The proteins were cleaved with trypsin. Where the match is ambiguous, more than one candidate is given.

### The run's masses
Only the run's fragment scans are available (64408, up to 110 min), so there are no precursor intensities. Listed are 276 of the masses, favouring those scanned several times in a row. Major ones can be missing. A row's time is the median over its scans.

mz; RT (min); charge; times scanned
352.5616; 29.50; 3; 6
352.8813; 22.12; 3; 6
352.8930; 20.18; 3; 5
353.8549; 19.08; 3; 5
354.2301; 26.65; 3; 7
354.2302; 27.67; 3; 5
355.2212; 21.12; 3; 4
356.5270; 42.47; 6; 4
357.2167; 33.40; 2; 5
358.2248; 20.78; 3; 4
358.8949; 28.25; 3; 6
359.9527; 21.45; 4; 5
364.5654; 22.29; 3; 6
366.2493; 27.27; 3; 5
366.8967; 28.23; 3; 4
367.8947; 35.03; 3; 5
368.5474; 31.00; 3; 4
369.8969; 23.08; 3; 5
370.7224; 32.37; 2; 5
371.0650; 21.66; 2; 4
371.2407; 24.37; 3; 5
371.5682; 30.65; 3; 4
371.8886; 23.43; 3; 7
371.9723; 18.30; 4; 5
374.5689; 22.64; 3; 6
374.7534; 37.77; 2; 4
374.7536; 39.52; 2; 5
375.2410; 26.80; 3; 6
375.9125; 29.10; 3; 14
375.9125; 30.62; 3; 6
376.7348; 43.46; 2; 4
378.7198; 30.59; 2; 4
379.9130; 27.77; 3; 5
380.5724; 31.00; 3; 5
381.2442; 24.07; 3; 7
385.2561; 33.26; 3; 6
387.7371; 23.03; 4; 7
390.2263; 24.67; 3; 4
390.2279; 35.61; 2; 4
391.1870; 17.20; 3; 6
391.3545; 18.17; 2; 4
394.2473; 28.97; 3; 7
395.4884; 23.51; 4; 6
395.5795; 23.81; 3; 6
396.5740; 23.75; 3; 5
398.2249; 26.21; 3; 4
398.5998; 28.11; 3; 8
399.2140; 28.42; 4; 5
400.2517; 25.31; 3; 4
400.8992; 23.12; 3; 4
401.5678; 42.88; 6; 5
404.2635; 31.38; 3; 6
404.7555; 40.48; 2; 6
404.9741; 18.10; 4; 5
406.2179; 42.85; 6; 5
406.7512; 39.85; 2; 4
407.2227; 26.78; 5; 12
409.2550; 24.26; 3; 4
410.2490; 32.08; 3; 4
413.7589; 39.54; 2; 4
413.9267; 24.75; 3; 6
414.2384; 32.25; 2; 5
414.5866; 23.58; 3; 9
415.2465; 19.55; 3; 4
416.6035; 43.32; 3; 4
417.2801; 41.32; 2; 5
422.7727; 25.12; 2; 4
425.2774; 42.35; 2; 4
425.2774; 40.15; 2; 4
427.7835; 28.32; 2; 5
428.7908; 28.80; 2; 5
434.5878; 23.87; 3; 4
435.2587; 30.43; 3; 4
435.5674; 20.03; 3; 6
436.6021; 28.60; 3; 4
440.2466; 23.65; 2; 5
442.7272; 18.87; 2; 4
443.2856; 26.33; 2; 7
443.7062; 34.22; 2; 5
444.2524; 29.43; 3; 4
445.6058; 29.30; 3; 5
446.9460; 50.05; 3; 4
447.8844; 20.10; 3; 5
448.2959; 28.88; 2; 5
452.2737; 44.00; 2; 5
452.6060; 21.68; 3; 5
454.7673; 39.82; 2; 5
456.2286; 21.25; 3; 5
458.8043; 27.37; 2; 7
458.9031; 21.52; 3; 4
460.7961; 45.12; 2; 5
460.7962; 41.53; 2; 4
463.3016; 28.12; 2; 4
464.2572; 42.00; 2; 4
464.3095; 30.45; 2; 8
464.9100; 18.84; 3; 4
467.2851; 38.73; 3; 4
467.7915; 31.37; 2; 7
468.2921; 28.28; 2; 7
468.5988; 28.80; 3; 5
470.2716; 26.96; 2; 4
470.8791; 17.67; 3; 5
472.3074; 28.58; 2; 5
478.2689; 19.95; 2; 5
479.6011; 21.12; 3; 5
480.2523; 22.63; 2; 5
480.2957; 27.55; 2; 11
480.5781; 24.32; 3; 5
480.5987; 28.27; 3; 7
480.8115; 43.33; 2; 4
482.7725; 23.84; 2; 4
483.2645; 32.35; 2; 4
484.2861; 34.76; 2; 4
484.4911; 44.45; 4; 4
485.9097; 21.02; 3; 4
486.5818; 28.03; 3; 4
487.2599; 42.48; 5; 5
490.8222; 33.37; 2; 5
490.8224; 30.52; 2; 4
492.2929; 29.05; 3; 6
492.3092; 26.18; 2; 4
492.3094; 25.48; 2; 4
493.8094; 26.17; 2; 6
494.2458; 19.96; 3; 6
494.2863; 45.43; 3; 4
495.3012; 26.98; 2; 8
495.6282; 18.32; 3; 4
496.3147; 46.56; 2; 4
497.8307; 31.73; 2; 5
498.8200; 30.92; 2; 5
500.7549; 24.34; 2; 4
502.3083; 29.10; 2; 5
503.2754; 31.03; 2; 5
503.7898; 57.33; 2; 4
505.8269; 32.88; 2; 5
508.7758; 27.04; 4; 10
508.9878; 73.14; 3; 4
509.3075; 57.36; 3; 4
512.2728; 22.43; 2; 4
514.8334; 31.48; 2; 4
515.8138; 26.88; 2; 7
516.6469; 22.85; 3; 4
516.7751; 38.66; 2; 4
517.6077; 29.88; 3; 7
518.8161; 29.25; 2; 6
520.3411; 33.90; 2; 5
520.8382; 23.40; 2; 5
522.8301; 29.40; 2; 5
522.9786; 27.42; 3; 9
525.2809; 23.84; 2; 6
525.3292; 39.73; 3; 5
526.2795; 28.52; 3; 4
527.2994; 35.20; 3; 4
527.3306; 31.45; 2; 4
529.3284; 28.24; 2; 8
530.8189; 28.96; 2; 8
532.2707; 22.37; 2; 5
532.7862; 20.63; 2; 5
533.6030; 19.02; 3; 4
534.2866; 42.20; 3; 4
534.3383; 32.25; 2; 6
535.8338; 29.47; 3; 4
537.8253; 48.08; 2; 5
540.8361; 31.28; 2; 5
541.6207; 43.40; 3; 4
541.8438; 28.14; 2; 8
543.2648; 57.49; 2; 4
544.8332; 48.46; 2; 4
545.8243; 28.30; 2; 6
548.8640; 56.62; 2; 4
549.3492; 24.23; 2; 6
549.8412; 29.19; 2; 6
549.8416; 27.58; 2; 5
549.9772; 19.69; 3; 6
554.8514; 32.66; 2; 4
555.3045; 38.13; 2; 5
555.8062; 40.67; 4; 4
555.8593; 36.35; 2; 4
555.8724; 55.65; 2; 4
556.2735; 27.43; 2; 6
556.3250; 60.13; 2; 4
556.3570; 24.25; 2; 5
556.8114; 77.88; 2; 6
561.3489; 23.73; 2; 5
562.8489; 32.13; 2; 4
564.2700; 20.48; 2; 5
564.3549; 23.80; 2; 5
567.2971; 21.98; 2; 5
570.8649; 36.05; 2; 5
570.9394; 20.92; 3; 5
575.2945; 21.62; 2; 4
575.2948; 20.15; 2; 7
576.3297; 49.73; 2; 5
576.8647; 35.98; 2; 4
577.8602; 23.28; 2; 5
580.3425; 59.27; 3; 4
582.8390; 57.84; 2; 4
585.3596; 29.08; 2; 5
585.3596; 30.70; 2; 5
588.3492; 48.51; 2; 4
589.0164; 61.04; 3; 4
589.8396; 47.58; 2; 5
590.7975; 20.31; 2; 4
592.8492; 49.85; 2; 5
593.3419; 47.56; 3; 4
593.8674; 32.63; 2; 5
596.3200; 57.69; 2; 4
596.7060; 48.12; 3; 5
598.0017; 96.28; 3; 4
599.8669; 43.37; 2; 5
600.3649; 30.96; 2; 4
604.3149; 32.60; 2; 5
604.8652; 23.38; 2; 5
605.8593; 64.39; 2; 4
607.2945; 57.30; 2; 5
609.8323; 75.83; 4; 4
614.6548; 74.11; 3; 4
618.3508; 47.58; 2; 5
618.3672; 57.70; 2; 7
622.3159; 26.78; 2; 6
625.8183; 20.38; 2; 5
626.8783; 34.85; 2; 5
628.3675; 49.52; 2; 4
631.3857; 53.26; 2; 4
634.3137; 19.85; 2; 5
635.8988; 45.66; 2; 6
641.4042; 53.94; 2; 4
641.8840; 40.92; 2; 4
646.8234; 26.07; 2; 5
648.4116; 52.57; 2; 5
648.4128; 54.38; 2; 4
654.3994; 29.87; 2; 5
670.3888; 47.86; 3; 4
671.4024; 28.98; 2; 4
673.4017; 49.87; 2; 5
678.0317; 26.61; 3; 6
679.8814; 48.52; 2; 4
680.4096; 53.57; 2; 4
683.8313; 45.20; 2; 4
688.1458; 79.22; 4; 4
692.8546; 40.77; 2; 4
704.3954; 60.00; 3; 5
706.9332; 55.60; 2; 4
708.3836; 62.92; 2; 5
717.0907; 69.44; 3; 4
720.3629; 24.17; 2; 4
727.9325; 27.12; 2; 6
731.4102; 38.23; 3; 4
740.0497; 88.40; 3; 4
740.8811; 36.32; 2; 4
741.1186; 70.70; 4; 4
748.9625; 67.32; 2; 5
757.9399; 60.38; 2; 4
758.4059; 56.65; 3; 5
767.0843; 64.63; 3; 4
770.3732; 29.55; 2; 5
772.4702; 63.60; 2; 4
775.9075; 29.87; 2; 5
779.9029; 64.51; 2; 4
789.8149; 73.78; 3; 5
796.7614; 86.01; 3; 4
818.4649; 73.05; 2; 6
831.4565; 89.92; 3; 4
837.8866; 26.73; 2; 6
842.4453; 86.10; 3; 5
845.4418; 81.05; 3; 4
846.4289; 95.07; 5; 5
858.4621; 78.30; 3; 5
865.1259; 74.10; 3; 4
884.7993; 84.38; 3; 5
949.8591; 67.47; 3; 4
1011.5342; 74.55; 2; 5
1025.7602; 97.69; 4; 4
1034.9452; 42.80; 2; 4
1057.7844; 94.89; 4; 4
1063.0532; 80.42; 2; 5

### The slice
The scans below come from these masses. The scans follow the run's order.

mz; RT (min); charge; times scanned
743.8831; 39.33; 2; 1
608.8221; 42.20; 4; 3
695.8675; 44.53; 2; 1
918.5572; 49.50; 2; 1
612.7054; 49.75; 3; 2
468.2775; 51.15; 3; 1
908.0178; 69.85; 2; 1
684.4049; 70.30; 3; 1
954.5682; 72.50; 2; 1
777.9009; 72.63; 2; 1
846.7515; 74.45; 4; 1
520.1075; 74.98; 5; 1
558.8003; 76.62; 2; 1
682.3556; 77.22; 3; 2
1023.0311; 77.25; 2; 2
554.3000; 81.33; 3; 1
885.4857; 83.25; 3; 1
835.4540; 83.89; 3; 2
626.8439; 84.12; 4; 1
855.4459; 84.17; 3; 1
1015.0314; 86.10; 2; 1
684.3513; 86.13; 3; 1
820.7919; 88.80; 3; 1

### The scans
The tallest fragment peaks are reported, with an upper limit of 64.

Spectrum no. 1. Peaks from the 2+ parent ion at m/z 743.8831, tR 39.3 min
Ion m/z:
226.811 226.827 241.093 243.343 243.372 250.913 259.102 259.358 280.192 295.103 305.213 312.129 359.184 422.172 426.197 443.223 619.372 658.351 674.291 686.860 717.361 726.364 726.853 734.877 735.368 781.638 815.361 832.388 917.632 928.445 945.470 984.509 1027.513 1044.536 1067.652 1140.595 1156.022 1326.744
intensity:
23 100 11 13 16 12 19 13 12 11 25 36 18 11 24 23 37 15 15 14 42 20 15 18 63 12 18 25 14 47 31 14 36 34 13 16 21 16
Fragment assignments: y6 717.361; y7 +D 832.388; y8 +I 945.470; y9 +V 1044.536; y12^2 +SAL 658.351; y13^2 +G 686.860; b3 +NGS 259.102; b5 +AL 443.223; y7-NH3 815.361; y8-NH3 928.445; y10-NH3 1140.595; b3-H2O 241.093; b4-H2O 312.129; b5-NH3 426.197; parent-H2O^2 734.877; parent-NH3^2 735.368
Peptide: NGSALVIDEAGRER
Chance of being right: 98%

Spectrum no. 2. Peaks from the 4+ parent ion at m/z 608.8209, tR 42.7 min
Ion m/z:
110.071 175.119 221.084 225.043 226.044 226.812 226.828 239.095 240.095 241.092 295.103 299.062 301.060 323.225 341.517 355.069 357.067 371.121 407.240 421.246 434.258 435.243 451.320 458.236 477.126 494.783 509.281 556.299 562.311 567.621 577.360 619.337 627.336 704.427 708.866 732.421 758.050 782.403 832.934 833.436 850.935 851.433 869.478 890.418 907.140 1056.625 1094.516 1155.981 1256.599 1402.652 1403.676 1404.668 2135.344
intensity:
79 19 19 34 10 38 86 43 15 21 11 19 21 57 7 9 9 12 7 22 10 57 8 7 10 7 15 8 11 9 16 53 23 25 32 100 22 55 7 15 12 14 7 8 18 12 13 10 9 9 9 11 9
Fragment assignments: none made
Peptide: no confident match

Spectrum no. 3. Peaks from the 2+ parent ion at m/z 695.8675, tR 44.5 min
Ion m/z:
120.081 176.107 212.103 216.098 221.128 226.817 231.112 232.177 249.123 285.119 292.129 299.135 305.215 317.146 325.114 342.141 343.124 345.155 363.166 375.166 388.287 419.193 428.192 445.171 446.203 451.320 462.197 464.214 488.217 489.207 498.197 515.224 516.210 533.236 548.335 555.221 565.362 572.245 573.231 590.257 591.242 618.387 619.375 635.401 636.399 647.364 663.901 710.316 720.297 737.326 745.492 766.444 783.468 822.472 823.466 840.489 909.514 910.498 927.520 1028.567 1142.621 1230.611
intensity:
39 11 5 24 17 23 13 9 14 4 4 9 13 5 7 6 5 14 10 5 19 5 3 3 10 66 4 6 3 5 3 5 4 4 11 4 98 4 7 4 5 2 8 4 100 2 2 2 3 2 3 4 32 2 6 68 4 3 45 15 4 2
Fragment assignments: y1 +K(+304.21) 451.320; y2 +N 565.362; y3 +A 636.399; y4 +F 783.468; y5 +G 840.489; y6 +S 927.520; y7 +T 1028.567; y8 +N 1142.621; b2 +FT 249.123; b3 +N 363.166; b4 +T 464.214; y2-NH3 548.335; y3-H2O 618.387; y3-NH3 619.375; y4-NH3 766.444; y5-NH3 823.466; y6-H2O 909.514; y6-NH3 910.498; b2-H2O 231.112; b3-H2O 345.155; b4-H2O 446.203; b5-H2O 533.236; b6-H2O 590.257; b6-NH3 591.242; b7-H2O 737.326; a2 221.128; int(TN) 216.098; int(SGF) 292.129; int(TNT-H2O) 299.135; int(TNT) 317.146; immonium F 120.081; cleaved tag 305.215
Peptide: FTNTSGFANK(+304.21)
Chance of being right: 99%

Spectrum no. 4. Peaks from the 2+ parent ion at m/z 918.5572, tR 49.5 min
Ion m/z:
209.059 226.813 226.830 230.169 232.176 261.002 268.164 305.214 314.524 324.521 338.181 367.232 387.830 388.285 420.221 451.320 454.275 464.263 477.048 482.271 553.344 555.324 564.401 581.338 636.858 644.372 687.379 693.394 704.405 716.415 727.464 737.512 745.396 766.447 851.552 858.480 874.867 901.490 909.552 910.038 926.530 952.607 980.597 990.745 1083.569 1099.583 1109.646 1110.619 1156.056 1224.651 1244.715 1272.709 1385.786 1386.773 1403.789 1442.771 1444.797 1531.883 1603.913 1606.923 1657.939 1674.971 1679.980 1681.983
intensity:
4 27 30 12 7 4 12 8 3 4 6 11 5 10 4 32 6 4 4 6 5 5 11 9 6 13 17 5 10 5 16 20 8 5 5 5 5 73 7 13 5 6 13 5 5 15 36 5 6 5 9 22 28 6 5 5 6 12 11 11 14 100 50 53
Fragment assignments: y1 +K(+304.21) 451.320; y2 +L 564.401; y3 +Y 727.464; y6 +NEE 1099.583; b1 +(+304.21)-K(+304.21) 737.512; b2 +N 851.552; b3 +E 980.597; b4 +E 1109.646; b4^2 555.324; b5 +Y 1272.709; b5^2 636.858; b6 +L 1385.786; b6^2 693.394; a3 952.607; a5 1244.715; parent-H2O^2 909.552; parent-NH3^2 910.038; cleaved tag 305.214
Peptide: (+304.21)-K(+304.21)NEEYLK(+304.21)
Chance of being right: 99%

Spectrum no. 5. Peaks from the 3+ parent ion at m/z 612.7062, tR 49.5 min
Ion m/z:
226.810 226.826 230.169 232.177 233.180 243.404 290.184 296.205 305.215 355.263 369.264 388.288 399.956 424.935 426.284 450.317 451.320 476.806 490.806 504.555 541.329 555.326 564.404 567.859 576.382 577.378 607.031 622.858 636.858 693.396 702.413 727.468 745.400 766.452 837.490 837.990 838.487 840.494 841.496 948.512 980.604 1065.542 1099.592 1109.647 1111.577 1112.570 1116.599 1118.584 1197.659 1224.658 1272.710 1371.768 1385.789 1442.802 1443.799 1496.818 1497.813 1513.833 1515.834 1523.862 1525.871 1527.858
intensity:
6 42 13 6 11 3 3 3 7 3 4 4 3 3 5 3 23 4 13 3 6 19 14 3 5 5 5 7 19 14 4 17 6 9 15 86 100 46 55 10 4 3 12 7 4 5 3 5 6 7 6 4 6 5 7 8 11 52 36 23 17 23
The same neutral mass as scan 4, at another charge and at about the same time. Shared peaks include scan 4's b5, b5^2, b6, b6^2, y1, y2, y3 and y6.
Fragment assignments: y1 +K(+304.21) 451.320; y2 +L 564.404; y3 +Y 727.468; y6 +NEE 1099.592; b1^2 +(+304.21)-K(+304.21) 369.264; b2^2 +N 426.284; b3 +E 980.604; b3^2 490.806; b4 +E 1109.647; b4^2 555.326; b5 +Y 1272.710; b5^2 636.858; b6 +L 1385.789; b6^2 693.396; parent-NH3^3 607.031; cleaved tag 305.215
Peptide: (+304.21)-K(+304.21)NEEYLK(+304.21)
Chance of being right: 99%

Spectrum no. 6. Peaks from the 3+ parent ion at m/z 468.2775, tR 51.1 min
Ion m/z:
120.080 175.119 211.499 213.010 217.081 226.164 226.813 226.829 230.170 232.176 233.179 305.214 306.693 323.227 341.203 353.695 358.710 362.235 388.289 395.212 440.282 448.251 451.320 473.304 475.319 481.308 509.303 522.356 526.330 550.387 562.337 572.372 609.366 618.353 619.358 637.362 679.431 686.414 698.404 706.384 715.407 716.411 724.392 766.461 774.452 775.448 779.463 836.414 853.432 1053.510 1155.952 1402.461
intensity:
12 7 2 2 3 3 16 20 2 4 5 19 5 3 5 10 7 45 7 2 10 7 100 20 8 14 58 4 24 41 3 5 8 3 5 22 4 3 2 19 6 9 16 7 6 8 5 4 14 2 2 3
Fragment assignments: y1 +K(+304.21) 451.320; y1^2 226.164; y2 +V 550.387; y3 +E 679.431; y4 +S 766.461; b1 +(+304.21)-G 362.235; b2 +F 509.303; b3 +Q 637.362; b4 +S 724.392; b5 +E 853.432; b4-H2O 706.384; b5-NH3 836.414; a2 481.308; a3 609.366; int(SE) 217.081; immonium F 120.080; cleaved tag 305.214
Peptide: (+304.21)-GFQSEVK(+304.21)
Chance of being right: 99%

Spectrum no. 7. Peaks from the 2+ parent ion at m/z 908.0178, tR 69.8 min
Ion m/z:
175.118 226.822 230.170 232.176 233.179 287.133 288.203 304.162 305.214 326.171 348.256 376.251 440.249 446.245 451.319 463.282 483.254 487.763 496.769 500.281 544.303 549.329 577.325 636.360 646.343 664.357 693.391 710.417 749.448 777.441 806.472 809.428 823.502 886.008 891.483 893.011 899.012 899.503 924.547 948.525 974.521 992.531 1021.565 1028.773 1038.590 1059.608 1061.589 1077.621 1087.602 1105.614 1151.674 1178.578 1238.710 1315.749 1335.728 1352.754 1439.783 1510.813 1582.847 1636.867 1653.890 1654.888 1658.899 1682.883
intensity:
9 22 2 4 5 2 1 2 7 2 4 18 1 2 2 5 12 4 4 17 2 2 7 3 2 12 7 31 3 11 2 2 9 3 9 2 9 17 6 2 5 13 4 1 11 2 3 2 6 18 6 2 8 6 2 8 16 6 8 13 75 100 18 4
Fragment assignments: y1 +R 175.118; y2 +E 304.162; y4 +PV 500.281; y6 +PL 710.417; y7 +L 823.502; y8 +T 924.547; y9 +N 1038.590; y10 +I 1151.674; y11 +S 1238.710; y12 +N 1352.754; y13 +S 1439.783; b1 +(+304.21)-A 376.251; b2 +S 463.282; b3 +N 577.325; b4 +S 664.357; b5 +I 777.441; b6 +N 891.483; b7 +T 992.531; b8 +L 1105.614; b10 +PL 1315.749; y2-NH3 287.133; y4-NH3 483.254; y6-NH3 693.391; y7-NH3 806.472; y9-NH3 1021.565; y12-NH3 1335.728; b4-H2O 646.343; b7-H2O 974.521; b8-H2O 1087.602; a1 348.256; a3 549.329; a4 636.360; a5 749.448; a8 1077.621; parent-H2O^2 899.012; parent-NH3^2 899.503; int(PVE) 326.171; cleaved tag 305.214
Peptide: (+304.21)-ASNSINTLPLPVER
Chance of being right: 99%

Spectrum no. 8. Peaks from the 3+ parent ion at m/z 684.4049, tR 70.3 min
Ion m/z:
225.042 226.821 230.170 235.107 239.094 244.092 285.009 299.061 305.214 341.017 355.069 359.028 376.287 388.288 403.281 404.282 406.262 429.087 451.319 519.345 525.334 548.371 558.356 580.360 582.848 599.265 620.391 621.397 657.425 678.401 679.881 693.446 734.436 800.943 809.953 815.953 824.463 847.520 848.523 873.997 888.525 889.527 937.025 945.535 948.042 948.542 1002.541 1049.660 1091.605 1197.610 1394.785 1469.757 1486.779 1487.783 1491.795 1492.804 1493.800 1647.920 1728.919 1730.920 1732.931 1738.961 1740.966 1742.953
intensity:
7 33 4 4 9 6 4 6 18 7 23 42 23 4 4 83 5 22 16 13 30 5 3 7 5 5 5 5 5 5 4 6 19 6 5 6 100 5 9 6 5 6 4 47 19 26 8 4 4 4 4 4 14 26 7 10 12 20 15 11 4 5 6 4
Fragment assignments: y1 +K(+304.21) 451.319; y2 +E 580.360; y3 +L 693.446; y6 +ISR 1049.660; y6^2 525.334; y7^2 +D 582.848; y9 +TE 1394.785; y12 +PGV 1647.920; y12^2 824.463; b1 +(+304.21)-V 404.282; b3 +PG 558.356; b4 +V 657.425; b7 +TED 1002.541; b10^2 +ISR 679.881; b12^2 +LE 800.943; y12-NH3^2 815.953; a1 376.287; parent-H2O^3 678.401; int(PGVTED) 599.265; cleaved tag 305.214
Peptide: (+304.21)-VPGVTEDISRLEK(+304.21)
Chance of being right: 99%

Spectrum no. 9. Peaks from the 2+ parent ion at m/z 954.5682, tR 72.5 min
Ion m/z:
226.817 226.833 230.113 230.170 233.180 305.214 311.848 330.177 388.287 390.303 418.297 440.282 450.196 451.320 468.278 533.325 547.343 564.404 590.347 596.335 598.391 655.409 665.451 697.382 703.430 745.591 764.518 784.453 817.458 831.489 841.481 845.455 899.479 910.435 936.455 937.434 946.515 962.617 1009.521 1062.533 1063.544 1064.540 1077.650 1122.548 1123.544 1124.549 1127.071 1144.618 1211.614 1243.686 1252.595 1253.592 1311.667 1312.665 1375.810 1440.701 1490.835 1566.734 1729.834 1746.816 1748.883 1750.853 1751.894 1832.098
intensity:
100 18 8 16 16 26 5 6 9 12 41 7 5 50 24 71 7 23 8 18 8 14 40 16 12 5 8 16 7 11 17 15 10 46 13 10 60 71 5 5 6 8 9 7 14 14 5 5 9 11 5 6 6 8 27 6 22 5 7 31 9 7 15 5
Fragment assignments: y1 +K(+304.21) 451.320; y2 +L 564.404; y3 +T 665.451; y4 +V 764.518; y6 +PT 962.617; y7 +D 1077.650; y10 +GLQ 1375.810; y11 +N(+0.98) 1490.835; b1 +(+304.21)-I 418.297; b2 +N(+0.98) 533.325; b3 +G 590.347; b4 +L 703.430; b5 +Q 831.489; b6 +D 946.515; b8 +PT 1144.618; b9 +V 1243.686; a1 390.303; cleaved tag 305.214
Peptide: (+304.21)-IN(+0.98)GLQDPTVTLK(+304.21)
Chance of being right: 99%

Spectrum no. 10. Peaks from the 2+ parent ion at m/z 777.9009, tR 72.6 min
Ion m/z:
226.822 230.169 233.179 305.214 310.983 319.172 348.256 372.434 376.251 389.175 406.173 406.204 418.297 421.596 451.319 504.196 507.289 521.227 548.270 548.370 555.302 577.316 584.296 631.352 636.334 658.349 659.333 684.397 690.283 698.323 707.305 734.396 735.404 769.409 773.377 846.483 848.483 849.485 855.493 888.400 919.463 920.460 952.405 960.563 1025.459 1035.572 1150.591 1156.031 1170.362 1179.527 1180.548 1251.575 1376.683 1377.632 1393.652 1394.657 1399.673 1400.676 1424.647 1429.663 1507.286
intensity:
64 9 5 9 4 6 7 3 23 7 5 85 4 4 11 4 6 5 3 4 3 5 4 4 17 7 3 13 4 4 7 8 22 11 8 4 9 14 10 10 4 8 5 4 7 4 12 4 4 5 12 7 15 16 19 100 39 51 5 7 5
Fragment assignments: y3 +GSR 319.172; y4 +S 406.204; y5 +D 521.227; y6 +W 707.305; y8 +VI 919.463; y10 +ME 1179.527; b1 +(+304.21)-A 376.251; b2 +M 507.289; b3 +E 636.334; b4 +V 735.404; b5 +I 848.483; y4-NH3 389.175; y5-NH3 504.196; y6-NH3 690.283; a1 348.256; cleaved tag 305.214
Peptide: (+304.21)-AMEVIWDSGSR
Chance of being right: 99%

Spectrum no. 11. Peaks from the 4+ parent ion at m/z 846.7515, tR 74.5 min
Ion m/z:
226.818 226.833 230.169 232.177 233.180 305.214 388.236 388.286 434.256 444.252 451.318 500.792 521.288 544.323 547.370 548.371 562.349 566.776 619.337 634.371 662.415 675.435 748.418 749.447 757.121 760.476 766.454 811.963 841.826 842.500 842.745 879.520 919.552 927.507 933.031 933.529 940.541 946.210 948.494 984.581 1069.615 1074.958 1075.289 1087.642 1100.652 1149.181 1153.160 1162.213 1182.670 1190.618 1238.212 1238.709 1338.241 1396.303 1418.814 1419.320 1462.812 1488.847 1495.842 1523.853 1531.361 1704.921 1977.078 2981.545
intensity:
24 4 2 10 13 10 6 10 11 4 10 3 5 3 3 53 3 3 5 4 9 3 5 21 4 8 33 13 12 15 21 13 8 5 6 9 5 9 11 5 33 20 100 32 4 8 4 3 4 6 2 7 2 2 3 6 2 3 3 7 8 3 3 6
Fragment assignments: y1 +K(+304.21) 451.318; y2 +P 548.371; y3 +N 662.415; y4 +S 749.447; y6 +GI 919.552; y8 +PA 1087.642; y8^2 544.323; y9^2 +K(+304.21) 760.476; y13^2 1162.213; b1 +(+304.21)-E 434.256; b2 +S 521.288; b3 +L 634.371; b4 +N 748.418; b6 +AE 948.494; b8 +LE 1190.618; b9^2 +K(+304.21) 811.963; b11^2 +IE 933.031; b12^2 +K(+304.21) 1149.181; b12^3 766.454; b18^2 1418.814; b18^3 946.210; parent-NH3^4 842.500; int(EK(+304.21)) 562.349; int(LEK(+304.21)) 675.435; cleaved tag 305.214; parent-NH3^4 iso1 842.745; b11^2 iso1 933.529; b18^2 iso1 1419.320
Peptide: (+304.21)-ESLNAELEK(+304.21)IEK(+304.21)PAGISNPK(+304.21)
Chance of being right: 99%

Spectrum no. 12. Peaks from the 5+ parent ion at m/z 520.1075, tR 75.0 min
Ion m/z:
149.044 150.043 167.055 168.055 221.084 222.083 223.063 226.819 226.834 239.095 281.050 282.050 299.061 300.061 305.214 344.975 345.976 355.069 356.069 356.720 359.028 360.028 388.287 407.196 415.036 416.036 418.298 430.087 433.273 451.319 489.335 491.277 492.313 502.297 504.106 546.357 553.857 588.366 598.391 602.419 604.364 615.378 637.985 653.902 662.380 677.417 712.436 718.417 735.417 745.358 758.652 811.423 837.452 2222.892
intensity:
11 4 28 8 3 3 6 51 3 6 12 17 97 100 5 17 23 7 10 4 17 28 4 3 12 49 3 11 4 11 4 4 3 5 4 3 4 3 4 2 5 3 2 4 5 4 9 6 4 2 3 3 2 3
Fragment assignments: y1 +K(+304.21) 451.319; y3 +PE 677.417; b2 +(+304.21)-GA 433.273; b3 +I 546.357; b5^2 +QK(+304.21) 553.857; b7^2 +AE 653.902; b8^2 +E 718.417; cleaved tag 305.214
Peptide: (+304.21)-GAIQK(+304.21)AEEIVASNPEK(+304.21)
Chance of being right: 90%
Looks chimeric with: (+304.21)-LTSENPIDLVR, 3+, precursor 520.97. Ions: y4 502.297; y5 615.378; y6 712.436; b4 735.417

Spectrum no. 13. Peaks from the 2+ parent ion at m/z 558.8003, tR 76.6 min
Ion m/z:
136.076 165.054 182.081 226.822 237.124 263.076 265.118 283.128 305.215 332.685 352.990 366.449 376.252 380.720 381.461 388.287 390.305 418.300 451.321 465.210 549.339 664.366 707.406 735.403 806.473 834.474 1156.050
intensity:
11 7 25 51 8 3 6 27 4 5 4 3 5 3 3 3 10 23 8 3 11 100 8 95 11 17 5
Fragment assignments: y1 +Y 182.081; y2 +T 283.128; b1 +(+304.21)-L 418.300; b2 +M 549.339; b3 +D 664.366; b4 +A 735.403; b5 +V 834.474; y2-H2O 265.118; a1 390.305; a4 707.406; a5 806.473; immonium Y 136.076; cleaved tag 305.215
Peptide: (+304.21)-LMDAVTY
Chance of being right: 99%

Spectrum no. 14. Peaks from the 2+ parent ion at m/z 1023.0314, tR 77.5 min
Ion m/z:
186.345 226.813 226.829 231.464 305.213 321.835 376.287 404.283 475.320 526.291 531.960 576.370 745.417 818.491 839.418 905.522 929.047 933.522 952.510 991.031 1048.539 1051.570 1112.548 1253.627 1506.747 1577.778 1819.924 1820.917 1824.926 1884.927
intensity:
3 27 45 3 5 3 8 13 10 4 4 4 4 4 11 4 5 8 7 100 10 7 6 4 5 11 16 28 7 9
Fragment assignments: y9 1112.548; b1 +(+304.21)-V 404.283; b2 +A 475.320; b3 +T 576.370; b5 +LE 818.491; b6 +D 933.522; y9-CH4SO 1048.539; y13-CH4SO 1506.747; b12-NH3 1577.778; a1 376.287; a6 905.522; parent-CH4SO^2 991.031; cleaved tag 305.213
Peptide: (+304.21)-VATLEDATEM(+15.99)VNLYR
Chance of being right: 90%

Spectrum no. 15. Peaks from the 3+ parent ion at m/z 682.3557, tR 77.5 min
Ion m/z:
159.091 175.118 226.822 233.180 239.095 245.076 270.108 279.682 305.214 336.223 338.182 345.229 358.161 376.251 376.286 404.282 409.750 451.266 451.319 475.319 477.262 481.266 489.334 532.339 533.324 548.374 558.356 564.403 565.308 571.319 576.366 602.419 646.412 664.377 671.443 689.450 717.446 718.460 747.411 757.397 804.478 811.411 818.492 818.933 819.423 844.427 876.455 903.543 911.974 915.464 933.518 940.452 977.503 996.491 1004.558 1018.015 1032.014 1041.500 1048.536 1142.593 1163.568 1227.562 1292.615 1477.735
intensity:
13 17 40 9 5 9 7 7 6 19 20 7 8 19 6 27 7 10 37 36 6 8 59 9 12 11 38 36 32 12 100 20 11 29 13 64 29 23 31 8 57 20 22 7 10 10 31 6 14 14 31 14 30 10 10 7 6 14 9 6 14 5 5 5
Same neutral mass as scan 14, at another charge and at about the same time. Shared peaks include scan 14's b1, b2, b3, b5 and b6.
Fragment assignments: y1 +R 175.118; y2 +Y 338.182; y3 +L 451.266; y4 +N 565.308; y5 +V 664.377; y6 +M(+15.99) 811.411; y7 +E 940.452; y8 +T 1041.500; y10 +DA 1227.562; b1 +(+304.21)-V 404.282; b2 +A 475.319; b3 +T 576.366; b4 +L 689.450; b5 +E 818.492; b6 +D 933.518; b7 +A 1004.558; y6-CH4SO 747.411; y7-CH4SO 876.455; y8-CH4SO 977.503; y9-CH4SO 1048.536; y10-CH4SO 1163.568; y11-CH4SO 1292.615; b3-H2O 558.356; b4-H2O 671.443; a1 376.286; a3 548.374; int(ED) 245.076; int(LED) 358.161; cleaved tag 305.214
Peptide: (+304.21)-VATLEDATEM(+15.99)VNLYR
Chance of being right: 99%

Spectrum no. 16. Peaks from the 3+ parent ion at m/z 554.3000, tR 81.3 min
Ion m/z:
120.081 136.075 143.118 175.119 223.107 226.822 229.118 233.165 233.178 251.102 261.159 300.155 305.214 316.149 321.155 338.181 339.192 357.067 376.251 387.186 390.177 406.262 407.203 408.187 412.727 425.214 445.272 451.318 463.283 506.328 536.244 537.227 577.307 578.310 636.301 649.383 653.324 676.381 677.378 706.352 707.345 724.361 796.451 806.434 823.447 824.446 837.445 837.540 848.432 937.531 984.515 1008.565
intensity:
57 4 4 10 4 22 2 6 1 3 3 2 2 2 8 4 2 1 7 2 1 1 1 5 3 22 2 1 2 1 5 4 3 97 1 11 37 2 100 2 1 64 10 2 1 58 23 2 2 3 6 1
Fragment assignments: y1 +R 175.119; y2 +Y 338.181; y3 +S 425.214; y5 +VE 653.324; y6 +A 724.361; y7 +L 837.445; y8 +F 984.515; b1 +(+304.21)-A 376.251; b2 +S 463.283; b3 +D 578.310; b4 +V 677.378; b5 +F 824.446; b6 +L 937.531; b7 +A 1008.565; y2-NH3 321.155; y3-H2O 407.203; y3-NH3 408.187; y4-H2O 536.244; y4-NH3 537.227; y5-NH3 636.301; y6-H2O 706.352; b2-H2O 445.272; b5-H2O 806.434; a4 649.383; a5 796.451; int(SY-CO) 223.107; int(VE) 229.118; int(FL-CO) 233.165; int(SY) 251.102; int(FL) 261.159; int(AVE) 300.155; int(VES) 316.149; int(AVES) 387.186; immonium F 120.081; immonium Y 136.075; cleaved tag 305.214
Peptide: (+304.21)-ASDVFLAVESYR
Chance of being right: 99%

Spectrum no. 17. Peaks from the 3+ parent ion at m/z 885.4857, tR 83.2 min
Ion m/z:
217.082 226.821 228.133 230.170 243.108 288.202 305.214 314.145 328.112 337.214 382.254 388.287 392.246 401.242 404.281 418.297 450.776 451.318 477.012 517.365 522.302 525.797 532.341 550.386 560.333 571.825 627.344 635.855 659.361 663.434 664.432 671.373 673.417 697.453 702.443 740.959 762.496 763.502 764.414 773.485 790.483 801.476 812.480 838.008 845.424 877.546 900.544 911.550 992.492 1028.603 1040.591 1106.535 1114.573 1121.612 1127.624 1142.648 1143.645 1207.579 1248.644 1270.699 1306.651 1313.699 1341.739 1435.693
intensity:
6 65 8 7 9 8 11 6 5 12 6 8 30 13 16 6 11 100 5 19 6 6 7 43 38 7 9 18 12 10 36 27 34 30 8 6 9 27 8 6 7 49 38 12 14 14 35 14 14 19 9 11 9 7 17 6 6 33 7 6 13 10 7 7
Fragment assignments: y1 +K(+304.21) 451.318; y2 +V 550.386; y3 +F 697.453; y4 +D 812.480; y5 +V 911.550; y6 +E 1040.591; y7 +S 1127.624; y8 +W 1313.699; b1 +(+304.21)-S 392.246; b3 +PA 560.333; b4 +L 673.417; b5 +Q 801.476; b6 +V 900.544; b7 +Q 1028.603; b8 +N 1142.648; b9 +Q 1270.699; b10 +A 1341.739; a3 532.341; a5 773.485; int(SE) 217.082; int(QV) 228.133; int(QN) 243.108; int(NQA) 314.145; cleaved tag 305.214; b8 iso1 1143.645
Peptide: (+304.21)-SPALQVQNQAWSEVDFVK(+304.21)
Chance of being right: 99%
Looks chimeric with: (+304.21)-VLFVNEDTEVTNFGEHLAYR, 3+, precursor 886.45. Ions: b2 517.365; y4 522.302; y5 659.361; b3 664.432; b4 763.502; y7 845.424; b5 877.546; y8 992.492; y9 1106.535; b7 1121.612; y10 1207.579; y11 1306.651; y12 1435.693

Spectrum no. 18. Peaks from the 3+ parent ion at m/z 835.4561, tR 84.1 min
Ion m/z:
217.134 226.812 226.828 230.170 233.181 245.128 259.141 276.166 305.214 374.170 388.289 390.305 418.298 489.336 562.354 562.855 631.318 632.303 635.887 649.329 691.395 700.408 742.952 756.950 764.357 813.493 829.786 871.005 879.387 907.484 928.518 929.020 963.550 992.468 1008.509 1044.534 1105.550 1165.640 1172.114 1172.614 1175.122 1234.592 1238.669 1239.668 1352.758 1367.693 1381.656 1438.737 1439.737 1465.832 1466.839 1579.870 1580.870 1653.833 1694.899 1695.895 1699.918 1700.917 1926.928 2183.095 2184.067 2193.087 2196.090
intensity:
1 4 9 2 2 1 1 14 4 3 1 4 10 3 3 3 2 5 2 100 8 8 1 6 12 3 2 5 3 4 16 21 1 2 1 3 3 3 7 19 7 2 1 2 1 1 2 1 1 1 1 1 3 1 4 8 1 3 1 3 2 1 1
Fragment assignments: y2 +TR 276.166; y5 +PFE 649.329; y6 +D 764.357; y7 +D 879.387; y8 +I 992.468; y9 +L 1105.550; y10 +E 1234.592; y11 +F 1381.656; y12^2 +K(+304.21) 907.484; y14^2 +SD 1008.509; b1 +(+304.21)-I 418.298; b2 +A 489.336; b4 +SD 691.395; b5^2 +K(+304.21) 562.354; b6^2 +F 635.887; b7^2 +E 700.408; b8^2 +L 756.950; b9^2 +I 813.493; b10^2 +D 871.005; b11^2 +D 928.518; y2-NH3 259.141; y5-H2O 631.318; y5-NH3 632.303; y6-NH3^2 374.170; a1 390.305; parent-NH3^3 829.786; int(PF-CO) 217.134; int(PF) 245.128; cleaved tag 305.214; b5^2 iso1 562.855; b11^2 iso1 929.020
Peptide: (+304.21)-IASDK(+304.21)FELIDDPFETR
Chance of being right: 65%
Alternative assignments: (+304.21)-IASDK(+304.21)FELLDDPFETR (confidence 35%)
The I/L forms fit the peaks equally well.

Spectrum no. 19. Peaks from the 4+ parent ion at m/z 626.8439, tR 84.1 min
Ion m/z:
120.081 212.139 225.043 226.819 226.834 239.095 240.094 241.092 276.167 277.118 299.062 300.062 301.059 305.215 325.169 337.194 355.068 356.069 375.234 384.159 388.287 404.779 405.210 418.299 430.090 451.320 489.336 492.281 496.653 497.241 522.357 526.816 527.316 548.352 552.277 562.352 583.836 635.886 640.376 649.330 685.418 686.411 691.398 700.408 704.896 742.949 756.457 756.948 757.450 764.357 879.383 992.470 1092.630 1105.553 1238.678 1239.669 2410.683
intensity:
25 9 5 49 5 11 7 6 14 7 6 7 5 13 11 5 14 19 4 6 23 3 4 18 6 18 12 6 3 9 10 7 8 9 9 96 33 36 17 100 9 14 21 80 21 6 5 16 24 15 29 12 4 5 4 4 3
Fragment assignments: y2 +TR 276.167; y3 +E 405.210; y4 +F 552.277; y5 +P 649.330; y5^2 325.169; y6 +D 764.357; y7 +D 879.383; y8 +I 992.470; y9 +L 1105.553; b1 +(+304.21)-I 418.299; b2 +A 489.336; b4 +SD 691.398; b5^2 +K(+304.21) 562.352; b6^2 +F 635.886; b7^2 +E 700.408; b8^2 +L 756.948; int(FE) 277.118; immonium F 120.081; cleaved tag 305.215; b8^2 iso1 757.450
Peptide: (+304.21)-IASDK(+304.21)FELIDDPFETR
Chance of being right: 65%
Alternative assignments: (+304.21)-IASDK(+304.21)FELLDDPFETR (confidence 35%)
The I/L forms fit the peaks equally well.

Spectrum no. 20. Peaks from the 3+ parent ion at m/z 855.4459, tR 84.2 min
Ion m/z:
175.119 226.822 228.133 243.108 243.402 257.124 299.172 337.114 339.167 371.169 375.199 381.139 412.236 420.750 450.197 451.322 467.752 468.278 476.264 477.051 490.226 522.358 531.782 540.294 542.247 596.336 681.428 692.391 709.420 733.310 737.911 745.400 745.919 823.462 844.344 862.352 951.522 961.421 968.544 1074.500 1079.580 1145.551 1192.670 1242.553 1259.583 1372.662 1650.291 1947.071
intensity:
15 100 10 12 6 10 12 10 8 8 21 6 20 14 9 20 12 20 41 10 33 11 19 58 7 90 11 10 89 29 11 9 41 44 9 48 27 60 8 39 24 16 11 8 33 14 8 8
Fragment assignments: y1 +R 175.119; y3 +AE 375.199; y4 +D 490.226; y6 +QD 733.310; y7 +E 862.352; y8 +V 961.421; y9 +L 1074.500; y10 +A 1145.551; y11 +N 1259.583; y12 +L 1372.662; b1 +(+304.21)-Y 468.278; b2 +Q 596.336; b3 +I 709.420; b4 +N 823.462; b5 +Q 951.522; b6 +Q 1079.580; b7 +L 1192.670; y7-H2O 844.344; y11-NH3 1242.553; b3-NH3 692.391; a3 681.428; int(IN) 228.133; int(NQ) 243.108; int(QQ) 257.124; int(LNA) 299.172; int(NQQ) 371.169
Peptide: (+304.21)-YQINQQLLNALVEQDDAER
Chance of being right: 99%

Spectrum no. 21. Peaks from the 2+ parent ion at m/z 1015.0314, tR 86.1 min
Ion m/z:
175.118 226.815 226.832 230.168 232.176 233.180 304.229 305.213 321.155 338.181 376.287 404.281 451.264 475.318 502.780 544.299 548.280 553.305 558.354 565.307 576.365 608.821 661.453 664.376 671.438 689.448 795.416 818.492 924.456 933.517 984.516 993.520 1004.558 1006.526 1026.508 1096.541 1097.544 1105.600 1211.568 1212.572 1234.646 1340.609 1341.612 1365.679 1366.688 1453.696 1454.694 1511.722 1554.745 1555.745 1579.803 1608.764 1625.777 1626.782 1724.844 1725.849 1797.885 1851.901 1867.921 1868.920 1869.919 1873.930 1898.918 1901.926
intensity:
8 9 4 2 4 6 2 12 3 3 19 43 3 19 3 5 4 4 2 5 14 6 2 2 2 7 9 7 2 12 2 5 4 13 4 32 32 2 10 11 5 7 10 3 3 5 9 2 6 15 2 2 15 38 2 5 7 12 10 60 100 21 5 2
Relative to scan 15, the neutral mass is about 16.00 Da lighter. Recurring here: that scan's b5, b6, b7, y1, y2, y3, y4 and y5. Moved by the same mass: that scan's y6 to 795.416, y7 to 924.456, y10 to 1211.568.
Fragment assignments: y1 +R 175.118; y2 +Y 338.181; y3 +L 451.264; y4 +N 565.307; y5 +V 664.376; y6 +M 795.416; y7 +E 924.456; y9 +AT 1096.541; y10 +D 1211.568; y11 +E 1340.609; y12 +L 1453.696; y13 +T 1554.745; y14 +A 1625.777; b1 +(+304.21)-V 404.281; b2 +A 475.318; b3 +T 576.365; b4 +L 689.448; b5 +E 818.492; b6 +D 933.517; b7 +A 1004.558; b8 +T 1105.600; b9 +E 1234.646; b10 +M 1365.679; y2-NH3 321.155; y4-NH3 548.280; y14-NH3 1608.764; b3-H2O 558.354; b4-H2O 671.438; a1 376.287; a4 661.453; parent-NH3^2 1006.526; cleaved tag 305.213; y9 iso1 1097.544; y10 iso1 1212.572; y11 iso1 1341.612; b10 iso1 1366.688
Peptide: (+304.21)-VATLEDATEMVNLYR
Chance of being right: 99%

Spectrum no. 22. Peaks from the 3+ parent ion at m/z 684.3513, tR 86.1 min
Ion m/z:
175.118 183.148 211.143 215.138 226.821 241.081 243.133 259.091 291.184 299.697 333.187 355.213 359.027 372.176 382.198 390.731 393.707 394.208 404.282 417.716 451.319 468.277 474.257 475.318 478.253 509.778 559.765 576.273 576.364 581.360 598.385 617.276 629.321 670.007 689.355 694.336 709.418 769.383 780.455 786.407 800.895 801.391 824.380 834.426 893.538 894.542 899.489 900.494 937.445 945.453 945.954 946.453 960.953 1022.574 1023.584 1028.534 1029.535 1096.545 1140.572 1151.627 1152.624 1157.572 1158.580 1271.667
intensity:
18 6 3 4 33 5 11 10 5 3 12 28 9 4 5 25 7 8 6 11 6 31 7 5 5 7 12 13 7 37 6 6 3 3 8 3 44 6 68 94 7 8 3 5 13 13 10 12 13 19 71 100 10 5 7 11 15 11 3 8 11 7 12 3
Fragment assignments: y1 +R 175.118; y9^2 559.765; y10^2 +D 617.276; y14^2 824.380; b1 +(+304.21)-V 404.282; b2 +A 475.318; b3 +T 576.364
Peptide: (+304.21)-VATLEDATEMVNLYR with a sodium ion in place of a proton (+21.982 Da); the site is not settled
Chance of being right: 35%
Alternative assignments: none of these (confidence 65%)

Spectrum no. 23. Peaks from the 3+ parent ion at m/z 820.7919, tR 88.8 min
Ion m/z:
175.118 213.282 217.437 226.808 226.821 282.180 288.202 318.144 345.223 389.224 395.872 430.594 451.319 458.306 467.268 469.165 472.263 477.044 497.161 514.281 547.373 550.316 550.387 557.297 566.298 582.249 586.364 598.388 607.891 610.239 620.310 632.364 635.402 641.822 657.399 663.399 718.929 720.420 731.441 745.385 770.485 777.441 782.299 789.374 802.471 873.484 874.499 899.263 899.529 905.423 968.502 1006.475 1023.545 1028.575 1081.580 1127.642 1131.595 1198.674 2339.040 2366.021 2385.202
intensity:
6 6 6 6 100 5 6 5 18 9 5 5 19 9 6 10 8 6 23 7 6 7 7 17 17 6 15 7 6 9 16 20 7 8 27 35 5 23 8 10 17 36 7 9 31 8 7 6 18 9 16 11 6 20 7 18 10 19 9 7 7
Fragment assignments: y1 +R 175.118; y2 +I 288.202; y3 +G 345.223; y4 +L 458.306; y5 +Q 586.364; y6 +A 657.399; y7 +L 770.485; y8 +E 899.529; y9 +E 1028.575; y10 +V 1127.642; y11 +A 1198.674; b3 +(+304.21)-STG 550.316; b4 +I 663.399; b5 +G 720.420; b6 +G 777.441; b7 +P 874.499; b10-H2O 1131.595; a4 635.402
Peptide: (+304.21)-STGIGGPSTSIAVEELAQLGIR
Chance of being right: 99%

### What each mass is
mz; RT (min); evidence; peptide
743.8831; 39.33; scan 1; NGSALVIDEAGRER
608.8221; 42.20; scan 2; no label
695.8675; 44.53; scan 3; FTNTSGFANK(+304.21)
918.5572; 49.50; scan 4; (+304.21)-K(+304.21)NEEYLK(+304.21)
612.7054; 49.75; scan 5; (+304.21)-K(+304.21)NEEYLK(+304.21)
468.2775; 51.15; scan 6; (+304.21)-GFQSEVK(+304.21)
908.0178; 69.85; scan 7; (+304.21)-ASNSINTLPLPVER
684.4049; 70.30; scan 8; (+304.21)-VPGVTEDISRLEK(+304.21)
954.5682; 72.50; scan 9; (+304.21)-IN(+0.98)GLQDPTVTLK(+304.21)
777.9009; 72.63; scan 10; (+304.21)-AMEVIWDSGSR
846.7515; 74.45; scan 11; (+304.21)-ESLNAELEK(+304.21)IEK(+304.21)PAGISNPK(+304.21)
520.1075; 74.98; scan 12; (+304.21)-GAIQK(+304.21)AEEIVASNPEK(+304.21)
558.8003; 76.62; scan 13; (+304.21)-LMDAVTY
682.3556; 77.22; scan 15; (+304.21)-VATLEDATEM(+15.99)VNLYR
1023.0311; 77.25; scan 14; (+304.21)-VATLEDATEM(+15.99)VNLYR
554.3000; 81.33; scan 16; (+304.21)-ASDVFLAVESYR
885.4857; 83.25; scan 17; (+304.21)-SPALQVQNQAWSEVDFVK(+304.21)
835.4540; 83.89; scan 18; (+304.21)-IASDK(+304.21)FELIDDPFETR (I or L uncertain)
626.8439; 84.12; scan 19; (+304.21)-IASDK(+304.21)FELIDDPFETR (I or L uncertain)
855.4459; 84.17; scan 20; (+304.21)-YQINQQLLNALVEQDDAER
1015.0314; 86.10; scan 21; (+304.21)-VATLEDATEMVNLYR
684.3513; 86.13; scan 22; (+304.21)-VATLEDATEMVNLYR + a sodium ion in place of a proton (+21.982 Da) (site open) (only a guess)
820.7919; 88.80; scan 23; (+304.21)-STGIGGPSTSIAVEELAQLGIR